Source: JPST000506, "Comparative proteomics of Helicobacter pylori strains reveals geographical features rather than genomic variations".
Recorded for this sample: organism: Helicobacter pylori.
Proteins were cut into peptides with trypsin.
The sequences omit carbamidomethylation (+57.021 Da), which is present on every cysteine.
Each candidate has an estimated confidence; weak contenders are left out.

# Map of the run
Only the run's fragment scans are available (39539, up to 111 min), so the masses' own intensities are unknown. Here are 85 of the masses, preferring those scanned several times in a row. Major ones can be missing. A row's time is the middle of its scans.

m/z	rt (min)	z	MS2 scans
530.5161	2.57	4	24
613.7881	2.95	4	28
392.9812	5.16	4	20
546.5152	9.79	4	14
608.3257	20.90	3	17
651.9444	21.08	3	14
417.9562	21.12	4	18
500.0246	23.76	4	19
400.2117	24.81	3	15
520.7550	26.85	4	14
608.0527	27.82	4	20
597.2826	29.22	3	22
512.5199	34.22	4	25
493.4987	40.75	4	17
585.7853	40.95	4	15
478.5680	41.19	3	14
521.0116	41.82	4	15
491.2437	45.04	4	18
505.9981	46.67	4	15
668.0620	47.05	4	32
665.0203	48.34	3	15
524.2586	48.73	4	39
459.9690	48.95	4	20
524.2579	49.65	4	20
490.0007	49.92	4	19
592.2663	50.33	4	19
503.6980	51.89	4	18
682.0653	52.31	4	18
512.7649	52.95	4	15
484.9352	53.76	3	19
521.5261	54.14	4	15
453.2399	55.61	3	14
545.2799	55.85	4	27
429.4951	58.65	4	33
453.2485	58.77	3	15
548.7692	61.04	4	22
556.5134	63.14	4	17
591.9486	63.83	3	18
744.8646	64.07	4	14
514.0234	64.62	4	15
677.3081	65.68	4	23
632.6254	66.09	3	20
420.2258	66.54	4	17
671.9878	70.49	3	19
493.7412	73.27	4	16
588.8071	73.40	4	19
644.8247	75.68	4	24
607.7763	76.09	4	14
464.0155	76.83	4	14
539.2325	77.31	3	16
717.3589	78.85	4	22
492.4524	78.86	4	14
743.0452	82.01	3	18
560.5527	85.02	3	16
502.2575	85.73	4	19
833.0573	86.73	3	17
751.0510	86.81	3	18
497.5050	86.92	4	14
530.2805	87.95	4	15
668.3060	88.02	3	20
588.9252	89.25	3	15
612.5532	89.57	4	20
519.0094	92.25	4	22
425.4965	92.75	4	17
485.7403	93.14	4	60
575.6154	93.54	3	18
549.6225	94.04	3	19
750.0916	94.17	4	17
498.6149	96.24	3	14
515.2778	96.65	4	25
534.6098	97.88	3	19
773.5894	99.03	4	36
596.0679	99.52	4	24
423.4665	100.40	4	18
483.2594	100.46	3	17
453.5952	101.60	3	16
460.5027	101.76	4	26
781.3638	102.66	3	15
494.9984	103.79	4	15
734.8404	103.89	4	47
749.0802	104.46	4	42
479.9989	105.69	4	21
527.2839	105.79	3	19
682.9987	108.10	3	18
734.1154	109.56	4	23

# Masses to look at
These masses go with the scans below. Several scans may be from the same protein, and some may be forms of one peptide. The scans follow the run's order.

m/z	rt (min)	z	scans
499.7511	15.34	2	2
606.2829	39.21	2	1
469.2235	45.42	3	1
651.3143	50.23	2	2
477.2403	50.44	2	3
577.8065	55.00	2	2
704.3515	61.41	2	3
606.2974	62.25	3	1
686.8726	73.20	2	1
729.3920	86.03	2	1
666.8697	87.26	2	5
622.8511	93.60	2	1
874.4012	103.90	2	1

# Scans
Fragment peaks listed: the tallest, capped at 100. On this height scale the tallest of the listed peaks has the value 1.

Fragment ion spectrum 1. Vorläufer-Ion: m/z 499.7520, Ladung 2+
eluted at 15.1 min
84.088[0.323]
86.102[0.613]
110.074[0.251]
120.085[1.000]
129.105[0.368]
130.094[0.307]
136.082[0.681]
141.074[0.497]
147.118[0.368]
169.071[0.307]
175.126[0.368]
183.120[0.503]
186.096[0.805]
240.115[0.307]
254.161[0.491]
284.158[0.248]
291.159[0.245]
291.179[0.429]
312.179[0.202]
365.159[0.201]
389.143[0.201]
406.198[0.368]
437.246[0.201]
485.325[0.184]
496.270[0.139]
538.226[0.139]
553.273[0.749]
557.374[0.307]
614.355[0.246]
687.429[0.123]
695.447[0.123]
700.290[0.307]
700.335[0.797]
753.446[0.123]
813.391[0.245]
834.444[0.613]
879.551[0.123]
Best hit: ANIFFDGSK [almost certain, 99%]
Peak assignments: 129.11 -> y_1-H2O | 147.12 -> y_1 | 186.10 -> b_2 | 291.16 -> y_3 | 406.20 -> y_4 | 553.27 -> y_5 | 700.34 -> y_6 | 813.39 -> y_7

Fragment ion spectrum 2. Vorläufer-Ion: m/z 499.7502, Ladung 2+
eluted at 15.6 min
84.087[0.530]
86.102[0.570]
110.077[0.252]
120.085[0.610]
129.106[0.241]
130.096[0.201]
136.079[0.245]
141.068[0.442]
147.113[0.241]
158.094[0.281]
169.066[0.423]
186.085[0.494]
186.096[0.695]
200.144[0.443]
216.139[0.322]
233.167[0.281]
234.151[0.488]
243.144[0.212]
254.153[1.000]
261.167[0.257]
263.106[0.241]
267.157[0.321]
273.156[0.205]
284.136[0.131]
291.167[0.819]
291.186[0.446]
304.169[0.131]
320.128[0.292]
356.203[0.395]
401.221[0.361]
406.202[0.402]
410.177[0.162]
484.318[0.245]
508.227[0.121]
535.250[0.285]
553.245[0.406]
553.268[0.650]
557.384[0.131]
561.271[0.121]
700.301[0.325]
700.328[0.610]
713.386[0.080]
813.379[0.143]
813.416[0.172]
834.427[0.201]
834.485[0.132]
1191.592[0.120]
The same precursor as scan 1. Recurring here: that scan's y_1, y_3, y_4, y_5 and y_6.
Best hit: ANIFFDGSK [almost certain, 99%]
Peak assignments: 147.11 -> y_1 | 158.09 -> a_2 | 169.07 -> b_2-NH3 | 186.09 -> b_2 | 216.14 -> y_2-H2O | 234.15 -> y_2 | 273.16 -> y_3-H2O | 291.17 -> y_3 | 320.13 -> int(FDG) | 406.20 -> y_4 | 410.18 -> int(FFD) | 535.25 -> y_5-H2O | 553.27 -> y_5 | 700.33 -> y_6 | 813.42 -> y_7

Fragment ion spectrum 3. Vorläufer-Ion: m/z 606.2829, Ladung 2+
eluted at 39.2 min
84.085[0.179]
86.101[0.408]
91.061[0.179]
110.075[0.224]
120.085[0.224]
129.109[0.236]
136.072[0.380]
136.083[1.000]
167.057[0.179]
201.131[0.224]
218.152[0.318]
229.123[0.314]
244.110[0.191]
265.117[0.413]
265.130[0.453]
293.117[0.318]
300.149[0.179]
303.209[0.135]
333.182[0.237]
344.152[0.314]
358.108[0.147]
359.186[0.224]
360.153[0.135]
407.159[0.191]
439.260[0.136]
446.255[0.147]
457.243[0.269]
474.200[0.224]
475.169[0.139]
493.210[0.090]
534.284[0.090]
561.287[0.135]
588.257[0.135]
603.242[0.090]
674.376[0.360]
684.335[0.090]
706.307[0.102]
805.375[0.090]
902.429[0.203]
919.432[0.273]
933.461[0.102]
Best hit: YENMLDLDAK [almost certain, 99%]
Peak assignments: 136.07 -> a_1 | 201.13 -> y_2-NH3 | 218.15 -> y_2 | 265.12 -> a_2 | 293.12 -> b_2 | 333.18 -> y_3 | 344.15 -> int(DLD) | 407.16 -> b_3 | 446.26 -> y_4 | 474.20 -> int(NMLD) | 561.29 -> y_5 | 674.38 -> y_6 | 902.43 -> y_8-NH3 | 919.43 -> y_8

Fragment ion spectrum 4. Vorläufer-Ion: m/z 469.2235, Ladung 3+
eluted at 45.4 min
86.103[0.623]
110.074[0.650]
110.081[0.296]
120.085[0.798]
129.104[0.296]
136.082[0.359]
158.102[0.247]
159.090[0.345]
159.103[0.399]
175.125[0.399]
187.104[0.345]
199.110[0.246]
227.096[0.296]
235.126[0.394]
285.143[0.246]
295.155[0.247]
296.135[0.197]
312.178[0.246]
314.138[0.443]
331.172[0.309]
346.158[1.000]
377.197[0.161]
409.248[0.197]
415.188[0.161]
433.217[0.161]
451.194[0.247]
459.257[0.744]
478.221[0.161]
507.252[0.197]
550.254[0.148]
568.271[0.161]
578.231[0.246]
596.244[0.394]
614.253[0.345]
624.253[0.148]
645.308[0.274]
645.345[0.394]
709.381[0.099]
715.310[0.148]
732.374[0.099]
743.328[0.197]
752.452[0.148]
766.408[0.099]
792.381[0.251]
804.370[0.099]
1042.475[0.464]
Best hit: HPESYFWFHR [almost certain, 99%]
Peak assignments: 110.07 -> H immonium | 159.09 -> W immonium | 175.13 -> y_1 | 235.13 -> b_2 | 295.16 -> y_2-NH3 | 312.18 -> y_2 | 314.14 -> int(PES) | 346.16 -> b_3-H2O | 451.19 -> b_4 | 459.26 -> y_3 | 478.22 -> y_6^2 | 596.24 -> b_5-H2O | 614.25 -> b_5 | 645.31 -> y_4 | 743.33 -> b_6-H2O | 792.38 -> y_5 | 1042.48 -> y_7

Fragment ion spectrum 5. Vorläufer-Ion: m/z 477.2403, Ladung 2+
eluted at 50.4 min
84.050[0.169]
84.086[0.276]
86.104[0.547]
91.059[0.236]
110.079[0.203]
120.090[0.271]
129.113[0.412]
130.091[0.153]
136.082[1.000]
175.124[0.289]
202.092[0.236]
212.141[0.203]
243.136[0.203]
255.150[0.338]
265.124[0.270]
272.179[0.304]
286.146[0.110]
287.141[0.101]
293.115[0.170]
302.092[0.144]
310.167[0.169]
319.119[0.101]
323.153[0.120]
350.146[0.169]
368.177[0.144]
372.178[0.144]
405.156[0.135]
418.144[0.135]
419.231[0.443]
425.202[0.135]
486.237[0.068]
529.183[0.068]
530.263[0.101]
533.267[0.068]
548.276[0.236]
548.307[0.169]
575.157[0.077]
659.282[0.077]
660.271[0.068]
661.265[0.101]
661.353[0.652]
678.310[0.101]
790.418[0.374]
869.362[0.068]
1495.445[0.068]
Best hit: YELEFPR [almost certain, 99%]
Peak assignments: 129.11 -> R immonium | 136.08 -> a_1 | 175.12 -> y_1 | 255.15 -> y_2-NH3 | 265.12 -> a_2 | 272.18 -> y_2 | 293.12 -> b_2 | 372.18 -> int(ELE) | 419.23 -> y_3 | 530.26 -> y_4-H2O | 548.28 -> y_4 | 661.35 -> y_5 | 790.42 -> y_6

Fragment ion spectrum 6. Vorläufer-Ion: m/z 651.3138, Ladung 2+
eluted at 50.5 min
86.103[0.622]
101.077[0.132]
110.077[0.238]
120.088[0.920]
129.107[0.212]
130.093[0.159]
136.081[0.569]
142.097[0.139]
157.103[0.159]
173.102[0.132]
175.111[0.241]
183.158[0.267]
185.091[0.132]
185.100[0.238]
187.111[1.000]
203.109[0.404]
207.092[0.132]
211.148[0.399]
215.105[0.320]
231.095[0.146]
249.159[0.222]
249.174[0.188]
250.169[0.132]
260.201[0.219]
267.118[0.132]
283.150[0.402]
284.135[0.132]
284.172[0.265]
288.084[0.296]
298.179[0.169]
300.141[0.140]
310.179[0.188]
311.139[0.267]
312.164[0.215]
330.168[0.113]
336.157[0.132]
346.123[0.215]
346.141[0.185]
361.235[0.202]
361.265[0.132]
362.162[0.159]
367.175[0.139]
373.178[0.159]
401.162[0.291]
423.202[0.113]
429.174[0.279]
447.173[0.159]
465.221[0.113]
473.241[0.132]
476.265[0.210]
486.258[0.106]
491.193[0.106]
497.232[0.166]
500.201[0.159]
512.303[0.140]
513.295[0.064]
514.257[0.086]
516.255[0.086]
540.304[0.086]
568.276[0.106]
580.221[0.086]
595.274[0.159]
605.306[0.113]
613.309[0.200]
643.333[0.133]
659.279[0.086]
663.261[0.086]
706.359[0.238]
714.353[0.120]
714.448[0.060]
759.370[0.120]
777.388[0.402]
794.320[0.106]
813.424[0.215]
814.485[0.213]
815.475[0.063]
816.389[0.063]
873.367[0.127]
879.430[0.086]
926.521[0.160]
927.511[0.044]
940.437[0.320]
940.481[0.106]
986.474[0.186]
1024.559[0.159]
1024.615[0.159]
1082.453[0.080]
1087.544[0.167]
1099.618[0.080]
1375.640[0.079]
Best hit: DVFYATEDTLK [almost certain, 99%]
Peak assignments: 187.11 -> a_2 | 215.11 -> b_2 | 260.20 -> y_2 | 361.24 -> y_3 | 362.16 -> b_3 | 476.27 -> y_4 | 605.31 -> y_5 | 706.36 -> y_6 | 759.37 -> y_7-H2O | 777.39 -> y_7 | 940.48 -> y_8 | 1087.54 -> y_9

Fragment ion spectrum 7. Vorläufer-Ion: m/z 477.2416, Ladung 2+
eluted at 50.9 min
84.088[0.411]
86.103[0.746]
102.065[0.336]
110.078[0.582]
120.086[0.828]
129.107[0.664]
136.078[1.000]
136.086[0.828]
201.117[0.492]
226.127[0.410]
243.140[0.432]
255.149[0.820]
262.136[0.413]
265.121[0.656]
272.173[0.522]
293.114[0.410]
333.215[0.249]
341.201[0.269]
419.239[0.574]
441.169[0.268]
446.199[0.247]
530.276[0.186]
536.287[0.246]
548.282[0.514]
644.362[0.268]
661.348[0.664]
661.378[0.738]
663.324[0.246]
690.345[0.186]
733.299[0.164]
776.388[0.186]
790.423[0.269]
The same precursor as scan 5. The peaks in common include that scan's b_2, y_2, y_3, y_4 and y_6.
Best hit: YELEFPR [almost certain, 99%]
Peak assignments: 136.08 -> Y immonium | 255.15 -> y_2-NH3 | 265.12 -> a_2 | 272.17 -> y_2 | 293.11 -> b_2 | 419.24 -> y_3 | 530.28 -> y_4-H2O | 548.28 -> y_4 | 644.36 -> y_5-NH3 | 661.38 -> y_5 | 790.42 -> y_6

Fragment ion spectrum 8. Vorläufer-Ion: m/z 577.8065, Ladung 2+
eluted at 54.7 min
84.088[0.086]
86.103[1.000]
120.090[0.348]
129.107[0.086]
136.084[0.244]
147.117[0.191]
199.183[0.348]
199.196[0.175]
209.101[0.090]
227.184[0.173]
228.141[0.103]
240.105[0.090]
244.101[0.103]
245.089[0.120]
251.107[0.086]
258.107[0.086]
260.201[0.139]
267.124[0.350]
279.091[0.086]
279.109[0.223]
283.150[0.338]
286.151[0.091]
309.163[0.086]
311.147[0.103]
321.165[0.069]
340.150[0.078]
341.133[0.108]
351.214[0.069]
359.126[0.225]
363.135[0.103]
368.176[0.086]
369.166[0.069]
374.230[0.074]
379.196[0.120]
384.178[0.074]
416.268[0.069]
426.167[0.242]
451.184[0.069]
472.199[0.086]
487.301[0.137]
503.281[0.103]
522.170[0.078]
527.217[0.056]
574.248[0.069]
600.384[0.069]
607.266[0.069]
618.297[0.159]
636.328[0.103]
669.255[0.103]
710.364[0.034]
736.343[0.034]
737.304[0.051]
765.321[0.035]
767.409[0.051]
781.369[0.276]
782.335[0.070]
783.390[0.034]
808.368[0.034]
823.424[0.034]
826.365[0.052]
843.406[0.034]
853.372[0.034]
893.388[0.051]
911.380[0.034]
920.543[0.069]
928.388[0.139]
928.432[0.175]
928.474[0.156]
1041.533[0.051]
Best hit: IIFYDENLK [almost certain, 99%]
Peak assignments: 147.12 -> y_1 | 199.18 -> a_2 | 227.18 -> b_2 | 260.20 -> y_2 | 374.23 -> b_3 | 503.28 -> y_4 | 618.30 -> y_5 | 781.37 -> b_6 | 911.38 -> y_7-NH3 | 928.43 -> y_7 | 1041.53 -> y_8

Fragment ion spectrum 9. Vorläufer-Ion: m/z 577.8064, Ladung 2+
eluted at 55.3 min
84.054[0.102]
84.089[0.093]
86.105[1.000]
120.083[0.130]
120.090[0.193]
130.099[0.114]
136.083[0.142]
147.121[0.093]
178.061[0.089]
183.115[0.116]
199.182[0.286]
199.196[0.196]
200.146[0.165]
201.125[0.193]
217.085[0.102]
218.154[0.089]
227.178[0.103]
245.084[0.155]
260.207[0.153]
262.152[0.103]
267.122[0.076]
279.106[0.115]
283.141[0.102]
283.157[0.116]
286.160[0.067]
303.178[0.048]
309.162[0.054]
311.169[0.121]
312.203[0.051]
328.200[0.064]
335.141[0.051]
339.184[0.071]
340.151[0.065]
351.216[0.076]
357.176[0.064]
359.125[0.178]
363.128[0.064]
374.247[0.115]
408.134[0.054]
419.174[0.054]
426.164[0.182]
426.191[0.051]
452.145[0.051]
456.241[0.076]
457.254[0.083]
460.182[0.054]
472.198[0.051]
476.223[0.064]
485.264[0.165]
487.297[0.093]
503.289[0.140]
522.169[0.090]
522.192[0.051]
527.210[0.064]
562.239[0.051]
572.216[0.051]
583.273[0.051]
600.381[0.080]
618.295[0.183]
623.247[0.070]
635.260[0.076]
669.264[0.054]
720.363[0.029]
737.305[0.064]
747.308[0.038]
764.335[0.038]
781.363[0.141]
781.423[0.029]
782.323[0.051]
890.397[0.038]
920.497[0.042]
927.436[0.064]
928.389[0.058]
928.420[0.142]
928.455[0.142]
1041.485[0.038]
Same precursor as scan 8. The peaks in common include scan 8's b_2, b_6, y_2, y_4 and y_5.
Best hit: IIFYDENLK [almost certain, 99%]
Peak assignments: 120.08 -> F immonium | 199.18 -> a_2 | 227.18 -> b_2 | 260.21 -> y_2 | 357.18 -> int(ENL) | 359.13 -> int(DEN) | 374.25 -> b_3 | 426.16 -> int(FYD) | 485.26 -> y_4-H2O | 503.29 -> y_4 | 522.19 -> int(YDEN) | 618.30 -> y_5 | 764.34 -> y_6-NH3 | 781.36 -> b_6 | 928.46 -> y_7 | 1041.49 -> y_8

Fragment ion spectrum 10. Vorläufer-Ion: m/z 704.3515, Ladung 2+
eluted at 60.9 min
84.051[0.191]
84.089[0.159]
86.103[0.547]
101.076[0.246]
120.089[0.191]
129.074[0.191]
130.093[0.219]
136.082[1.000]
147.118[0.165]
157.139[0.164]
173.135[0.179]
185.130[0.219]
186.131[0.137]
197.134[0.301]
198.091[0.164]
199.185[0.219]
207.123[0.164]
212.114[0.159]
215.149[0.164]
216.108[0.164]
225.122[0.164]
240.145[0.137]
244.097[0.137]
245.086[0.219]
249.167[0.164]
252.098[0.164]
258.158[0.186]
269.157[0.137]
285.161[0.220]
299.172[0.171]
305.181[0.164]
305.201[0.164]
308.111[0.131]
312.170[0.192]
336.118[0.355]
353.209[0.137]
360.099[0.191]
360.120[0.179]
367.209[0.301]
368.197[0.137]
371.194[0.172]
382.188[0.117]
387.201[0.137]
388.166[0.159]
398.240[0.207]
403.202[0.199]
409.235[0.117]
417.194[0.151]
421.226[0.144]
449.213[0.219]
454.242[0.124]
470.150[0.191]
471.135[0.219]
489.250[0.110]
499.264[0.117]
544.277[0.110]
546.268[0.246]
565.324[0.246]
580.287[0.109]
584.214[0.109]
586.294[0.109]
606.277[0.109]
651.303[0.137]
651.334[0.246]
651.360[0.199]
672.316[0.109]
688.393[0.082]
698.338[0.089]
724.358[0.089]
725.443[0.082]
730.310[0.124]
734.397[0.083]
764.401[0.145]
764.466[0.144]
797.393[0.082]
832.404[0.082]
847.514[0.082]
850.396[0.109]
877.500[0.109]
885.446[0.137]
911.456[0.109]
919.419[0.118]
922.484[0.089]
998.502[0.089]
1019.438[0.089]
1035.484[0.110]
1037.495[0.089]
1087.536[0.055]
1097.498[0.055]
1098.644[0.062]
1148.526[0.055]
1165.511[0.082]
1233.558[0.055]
Best hit: EIQDEDIFISAK [highly likely, 90%]
Peak assignments: 147.12 -> y_1 | 225.12 -> b_2-H2O | 305.18 -> y_3 | 371.19 -> b_3 | 565.32 -> y_5 | 730.31 -> b_6 | 922.48 -> y_8 | 1037.50 -> y_9 | 1148.53 -> y_10-NH3

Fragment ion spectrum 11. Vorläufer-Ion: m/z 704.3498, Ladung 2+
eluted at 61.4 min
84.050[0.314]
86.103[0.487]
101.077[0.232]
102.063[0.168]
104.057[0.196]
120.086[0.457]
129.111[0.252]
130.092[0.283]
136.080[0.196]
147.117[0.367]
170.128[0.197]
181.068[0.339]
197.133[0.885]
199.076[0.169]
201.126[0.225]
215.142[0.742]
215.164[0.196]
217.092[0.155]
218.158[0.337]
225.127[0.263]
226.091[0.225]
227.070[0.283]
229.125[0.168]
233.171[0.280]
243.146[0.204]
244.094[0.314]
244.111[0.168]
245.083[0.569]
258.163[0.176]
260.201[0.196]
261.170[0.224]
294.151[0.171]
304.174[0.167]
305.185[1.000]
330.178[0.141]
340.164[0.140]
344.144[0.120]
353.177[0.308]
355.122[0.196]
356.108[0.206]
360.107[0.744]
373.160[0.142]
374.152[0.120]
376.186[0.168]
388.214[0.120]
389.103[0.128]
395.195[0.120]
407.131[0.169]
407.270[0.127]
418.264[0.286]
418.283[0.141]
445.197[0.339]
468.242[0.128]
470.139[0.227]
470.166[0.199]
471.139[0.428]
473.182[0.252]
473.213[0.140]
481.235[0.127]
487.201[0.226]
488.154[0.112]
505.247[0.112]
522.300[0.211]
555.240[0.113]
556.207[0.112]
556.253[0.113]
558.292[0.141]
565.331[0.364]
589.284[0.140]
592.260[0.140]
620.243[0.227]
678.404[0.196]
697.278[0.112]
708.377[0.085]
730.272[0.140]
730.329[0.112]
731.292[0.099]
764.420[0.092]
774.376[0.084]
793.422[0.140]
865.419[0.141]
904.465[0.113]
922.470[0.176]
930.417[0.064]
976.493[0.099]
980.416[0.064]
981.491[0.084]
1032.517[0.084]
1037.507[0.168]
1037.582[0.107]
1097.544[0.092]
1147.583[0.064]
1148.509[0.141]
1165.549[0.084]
The same precursor as scan 10. The peaks in common include that scan's y_1, y_3, y_5, y_8 and y_9.
Best hit: EIQDEDIFISAK [almost certain, 99%]
Peak assignments: 147.12 -> y_1 | 201.13 -> y_2-NH3 | 215.14 -> a_2 | 218.16 -> y_2 | 225.13 -> b_2-H2O | 305.19 -> y_3 | 353.18 -> b_3-H2O | 360.11 -> int(DED) | 376.19 -> int(DIF) | 388.21 -> y_7-H2O^2 | 418.26 -> y_4 | 473.18 -> int(DEDI) | 488.15 -> int(QDED) | 565.33 -> y_5 | 678.40 -> y_6 | 730.27 -> b_6 | 793.42 -> y_7 | 904.47 -> y_8-H2O | 922.47 -> y_8 | 1037.51 -> y_9 | 1147.58 -> y_10-H2O | 1148.51 -> y_10-NH3 | 1165.55 -> y_10

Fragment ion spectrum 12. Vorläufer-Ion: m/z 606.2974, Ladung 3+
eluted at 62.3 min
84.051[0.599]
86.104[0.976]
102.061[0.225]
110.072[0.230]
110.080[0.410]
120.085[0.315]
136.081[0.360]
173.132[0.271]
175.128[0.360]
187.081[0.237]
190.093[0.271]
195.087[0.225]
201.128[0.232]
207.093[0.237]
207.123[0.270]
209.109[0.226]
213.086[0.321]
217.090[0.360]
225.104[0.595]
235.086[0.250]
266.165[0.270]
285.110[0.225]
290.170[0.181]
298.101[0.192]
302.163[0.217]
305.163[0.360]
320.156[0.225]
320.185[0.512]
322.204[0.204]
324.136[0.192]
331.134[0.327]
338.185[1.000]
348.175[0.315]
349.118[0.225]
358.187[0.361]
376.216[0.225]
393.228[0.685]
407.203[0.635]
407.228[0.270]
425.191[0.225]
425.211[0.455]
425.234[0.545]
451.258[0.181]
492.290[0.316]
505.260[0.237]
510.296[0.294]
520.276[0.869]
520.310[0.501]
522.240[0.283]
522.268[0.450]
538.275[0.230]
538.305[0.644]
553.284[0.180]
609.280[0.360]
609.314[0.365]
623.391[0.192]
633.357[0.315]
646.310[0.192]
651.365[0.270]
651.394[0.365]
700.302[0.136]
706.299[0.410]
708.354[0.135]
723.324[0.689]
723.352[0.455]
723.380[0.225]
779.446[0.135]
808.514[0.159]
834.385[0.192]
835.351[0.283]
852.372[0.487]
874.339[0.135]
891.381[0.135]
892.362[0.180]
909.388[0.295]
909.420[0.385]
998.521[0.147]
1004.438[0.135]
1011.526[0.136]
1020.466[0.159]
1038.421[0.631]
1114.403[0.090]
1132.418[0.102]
Best hit: SLHSIIQEGENSEAFR [almost certain, 99%]
Peak assignments: 110.07 -> H immonium | 120.09 -> F immonium | 173.13 -> a_2 | 201.13 -> b_2 | 305.16 -> y_5^2 | 320.19 -> b_3-H2O | 331.13 -> int(ENS) | 338.19 -> b_3 | 376.22 -> y_3-NH3 | 393.23 -> y_3 | 407.20 -> b_4-H2O | 425.21 -> b_4 | 505.26 -> y_4-NH3 | 520.28 -> b_5-H2O | 522.27 -> y_4 | 538.31 -> b_5 | 609.31 -> y_5 | 623.39 -> a_6 | 633.36 -> b_6-H2O | 651.39 -> b_6 | 706.30 -> y_6-NH3 | 723.35 -> y_6 | 779.45 -> b_7 | 834.39 -> y_7-H2O | 835.35 -> y_7-NH3 | 852.37 -> y_7 | 891.38 -> y_8-H2O | 892.36 -> y_8-NH3 | 909.42 -> y_8 | 1020.47 -> y_9-H2O | 1038.42 -> y_9

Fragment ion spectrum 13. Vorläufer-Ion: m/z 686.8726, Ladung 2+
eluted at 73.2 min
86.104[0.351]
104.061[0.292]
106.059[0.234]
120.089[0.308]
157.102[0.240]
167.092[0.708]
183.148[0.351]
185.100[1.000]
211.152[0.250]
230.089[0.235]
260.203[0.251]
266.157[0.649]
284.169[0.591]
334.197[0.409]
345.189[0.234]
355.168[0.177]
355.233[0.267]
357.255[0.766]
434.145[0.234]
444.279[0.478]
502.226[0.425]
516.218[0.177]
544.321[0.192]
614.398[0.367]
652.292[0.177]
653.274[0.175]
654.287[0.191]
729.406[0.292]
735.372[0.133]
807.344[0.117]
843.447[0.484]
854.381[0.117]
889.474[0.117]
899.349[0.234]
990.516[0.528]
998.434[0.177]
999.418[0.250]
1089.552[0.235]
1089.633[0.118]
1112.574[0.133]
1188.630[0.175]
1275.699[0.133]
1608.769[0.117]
Best hit: PSVVFNDGLSPIK [almost certain, 99%]
Peak assignments: 157.10 -> a_2 | 260.20 -> y_2 | 266.16 -> b_3-H2O | 284.17 -> b_3 | 357.26 -> y_3 | 444.28 -> y_4 | 614.40 -> y_6 | 729.41 -> y_7 | 843.45 -> y_8 | 990.52 -> y_9 | 1089.63 -> y_10 | 1188.63 -> y_11 | 1275.70 -> y_12

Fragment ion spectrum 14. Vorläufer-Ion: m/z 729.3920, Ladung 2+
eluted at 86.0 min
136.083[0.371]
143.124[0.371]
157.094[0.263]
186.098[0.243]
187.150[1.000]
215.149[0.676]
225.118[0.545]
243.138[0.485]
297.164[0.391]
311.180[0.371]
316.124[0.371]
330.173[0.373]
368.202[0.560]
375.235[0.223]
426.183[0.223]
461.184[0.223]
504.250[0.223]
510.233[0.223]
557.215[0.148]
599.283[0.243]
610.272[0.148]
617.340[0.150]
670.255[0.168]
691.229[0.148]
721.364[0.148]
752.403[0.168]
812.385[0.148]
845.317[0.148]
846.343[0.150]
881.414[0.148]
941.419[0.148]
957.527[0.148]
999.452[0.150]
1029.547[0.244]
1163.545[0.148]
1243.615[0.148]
Best hit: TLDVAGNGIIELDK [highly likely, 90%]
Peak assignments: 187.15 -> a_2 | 330.17 -> b_3 | 375.24 -> y_3 | 504.25 -> y_4 | 617.34 -> y_5 | 1029.55 -> y_10 | 1243.62 -> y_12

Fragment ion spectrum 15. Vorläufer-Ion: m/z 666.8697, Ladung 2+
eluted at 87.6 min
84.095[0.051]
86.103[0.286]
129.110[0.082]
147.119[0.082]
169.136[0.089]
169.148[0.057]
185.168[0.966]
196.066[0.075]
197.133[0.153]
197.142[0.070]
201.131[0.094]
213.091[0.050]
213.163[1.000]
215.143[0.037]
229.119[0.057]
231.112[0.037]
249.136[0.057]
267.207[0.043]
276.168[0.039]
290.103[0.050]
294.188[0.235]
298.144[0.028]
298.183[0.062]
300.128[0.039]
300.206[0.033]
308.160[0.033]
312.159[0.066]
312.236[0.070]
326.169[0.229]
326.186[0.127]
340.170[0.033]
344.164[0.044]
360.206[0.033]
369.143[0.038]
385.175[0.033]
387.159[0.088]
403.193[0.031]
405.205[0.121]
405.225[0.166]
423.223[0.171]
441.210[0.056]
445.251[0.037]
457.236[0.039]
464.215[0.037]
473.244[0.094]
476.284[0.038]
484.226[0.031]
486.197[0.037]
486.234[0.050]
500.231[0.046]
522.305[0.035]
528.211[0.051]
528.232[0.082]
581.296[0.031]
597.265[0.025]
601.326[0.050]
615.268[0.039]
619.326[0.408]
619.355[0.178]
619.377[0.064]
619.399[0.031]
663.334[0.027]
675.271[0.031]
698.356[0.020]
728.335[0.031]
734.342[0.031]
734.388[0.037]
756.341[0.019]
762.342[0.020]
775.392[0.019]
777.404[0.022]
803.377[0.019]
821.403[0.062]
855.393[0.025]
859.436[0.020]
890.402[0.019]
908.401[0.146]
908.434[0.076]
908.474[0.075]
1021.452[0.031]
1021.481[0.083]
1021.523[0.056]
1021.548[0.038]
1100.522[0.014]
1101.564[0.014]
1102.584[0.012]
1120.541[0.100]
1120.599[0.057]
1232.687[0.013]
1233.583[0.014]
Best hit: VLVLSSDPVEFK [almost certain, 99%]
Peak assignments: 147.12 -> y_1 | 169.14 -> int(PV-CO) | 185.17 -> a_2 | 197.13 -> int(PV) | 213.09 -> int(DP) | 213.16 -> b_2 | 229.12 -> int(VE) | 290.10 -> int(SSD) | 294.19 -> y_2 | 300.13 -> int(SDP) | 312.16 -> int(DPV) | 312.24 -> b_3 | 387.16 -> int(SSDP) | 403.19 -> int(LSSD) | 405.21 -> y_3-H2O | 423.22 -> y_3 | 441.21 -> int(DPVE) | 473.24 -> int(PVEF) | 522.31 -> y_4 | 601.33 -> y_5-H2O | 619.36 -> y_5 | 734.39 -> y_6 | 803.38 -> y_7-H2O | 821.40 -> y_7 | 890.40 -> y_8-H2O | 908.43 -> y_8 | 1021.52 -> y_9 | 1021.55 -> b_10-H2O | 1102.58 -> y_10-H2O | 1120.60 -> y_10

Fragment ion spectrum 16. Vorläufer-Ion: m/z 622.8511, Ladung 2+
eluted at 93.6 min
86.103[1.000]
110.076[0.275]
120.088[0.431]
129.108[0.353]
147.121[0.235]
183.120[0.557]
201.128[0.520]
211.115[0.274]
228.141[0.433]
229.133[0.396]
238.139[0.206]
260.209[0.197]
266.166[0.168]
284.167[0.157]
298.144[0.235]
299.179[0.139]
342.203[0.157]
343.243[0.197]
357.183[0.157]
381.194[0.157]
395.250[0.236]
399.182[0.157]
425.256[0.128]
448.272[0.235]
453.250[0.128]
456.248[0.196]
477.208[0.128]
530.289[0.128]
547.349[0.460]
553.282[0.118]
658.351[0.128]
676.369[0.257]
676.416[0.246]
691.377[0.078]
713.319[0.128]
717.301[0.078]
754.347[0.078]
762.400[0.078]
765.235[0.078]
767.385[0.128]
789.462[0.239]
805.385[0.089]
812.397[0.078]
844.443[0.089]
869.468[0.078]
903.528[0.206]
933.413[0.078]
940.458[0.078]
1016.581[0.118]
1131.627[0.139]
Best hit: LDLNLEVSTIK [almost certain, 99%]
Peak assignments: 201.13 -> a_2 | 211.12 -> b_2-H2O | 342.20 -> b_3 | 343.24 -> y_3-H2O | 357.18 -> int(NLE) | 395.25 -> y_7^2 | 448.27 -> y_4 | 456.25 -> b_4 | 547.35 -> y_5 | 658.35 -> y_6-H2O | 676.37 -> y_6 | 789.46 -> y_7 | 903.53 -> y_8 | 1016.58 -> y_9 | 1131.63 -> y_10

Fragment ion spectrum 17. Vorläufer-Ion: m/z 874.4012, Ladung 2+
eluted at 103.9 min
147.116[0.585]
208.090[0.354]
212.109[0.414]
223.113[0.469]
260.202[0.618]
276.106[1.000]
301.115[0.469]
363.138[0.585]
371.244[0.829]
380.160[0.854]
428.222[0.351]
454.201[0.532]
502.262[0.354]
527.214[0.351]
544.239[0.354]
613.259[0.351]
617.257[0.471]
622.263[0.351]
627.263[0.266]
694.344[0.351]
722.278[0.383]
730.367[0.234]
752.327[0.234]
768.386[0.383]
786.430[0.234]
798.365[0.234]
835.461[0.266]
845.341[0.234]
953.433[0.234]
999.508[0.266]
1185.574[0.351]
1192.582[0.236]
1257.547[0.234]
Best hit: M(+15.99)QSSLGENVFSYELK [almost certain, 99%]
Peak assignments: 147.12 -> y_1 | 212.11 -> b_2-CH4SO | 260.20 -> y_2 | 276.11 -> b_2 | 301.12 -> int(GEN) | 363.14 -> b_3 | 371.24 -> y_3-H2O | 768.39 -> y_6-H2O | 786.43 -> y_6 | 845.34 -> b_8-H2O | 999.51 -> y_8 | 1185.57 -> y_10

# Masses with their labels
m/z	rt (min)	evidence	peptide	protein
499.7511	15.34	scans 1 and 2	ANIFFDGSK	a variant or close relative of DUF3971 domain-containing protein (A0A7K1P0Y6)
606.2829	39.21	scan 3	YENMLDLDAK	DUF3971 domain-containing protein (A0A7K1P0Y6)
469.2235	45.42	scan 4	HPESYFWFHR	Lipid A biosynthesis lauroyl acyltransferase (A0AB37UZC6)
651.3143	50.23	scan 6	DVFYATEDTLK	DUF3971 domain-containing protein (A0A7K1P0Y6)
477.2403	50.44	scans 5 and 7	YELEFPR	DUF3971 domain-containing protein (A0A7K1P0Y6)
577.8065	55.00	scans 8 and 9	IIFYDENLK	Periplasmic protein (A0AAW8XEC2)
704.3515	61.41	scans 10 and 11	EIQDEDIFISAK	DUF3971 domain-containing protein (A0A7K1P0Y6)
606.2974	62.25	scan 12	SLHSIIQEGENSEAFR	DUF3971 domain-containing protein (A0A7K1P0Y6)
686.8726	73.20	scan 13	PSVVFNDGLSPIK	DUF3971 domain-containing protein (A0A7K1P0Y6)
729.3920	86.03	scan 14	TLDVAGNGIIELDK	DUF3971 domain-containing protein (A0A7K1P0Y6)
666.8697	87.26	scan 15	VLVLSSDPVEFK	Periplasmic protein (A0AAW8XEC2)
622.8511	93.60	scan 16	LDLNLEVSTIK	DUF3971 domain-containing protein (A0A7K1P0Y6)
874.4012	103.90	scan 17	M(+15.99)QSSLGENVFSYELK	Periplasmic protein (A0AAW8XEC2)

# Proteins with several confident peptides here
- Scans 1, 2, 3, 5, 6, 7, 10, 11, 12, 13, 14 and 16: 9 peptides of DUF3971 domain-containing protein (F7218_05790, A0A7K1P0Y6) or of its close relatives.
- Scans 8, 9, 15 and 17: 3 peptides of Periplasmic protein (RGC53_01370, A0AAW8XEC2). These scans cover residues 115-129, 177-188 and 217-225 of its 273 residues.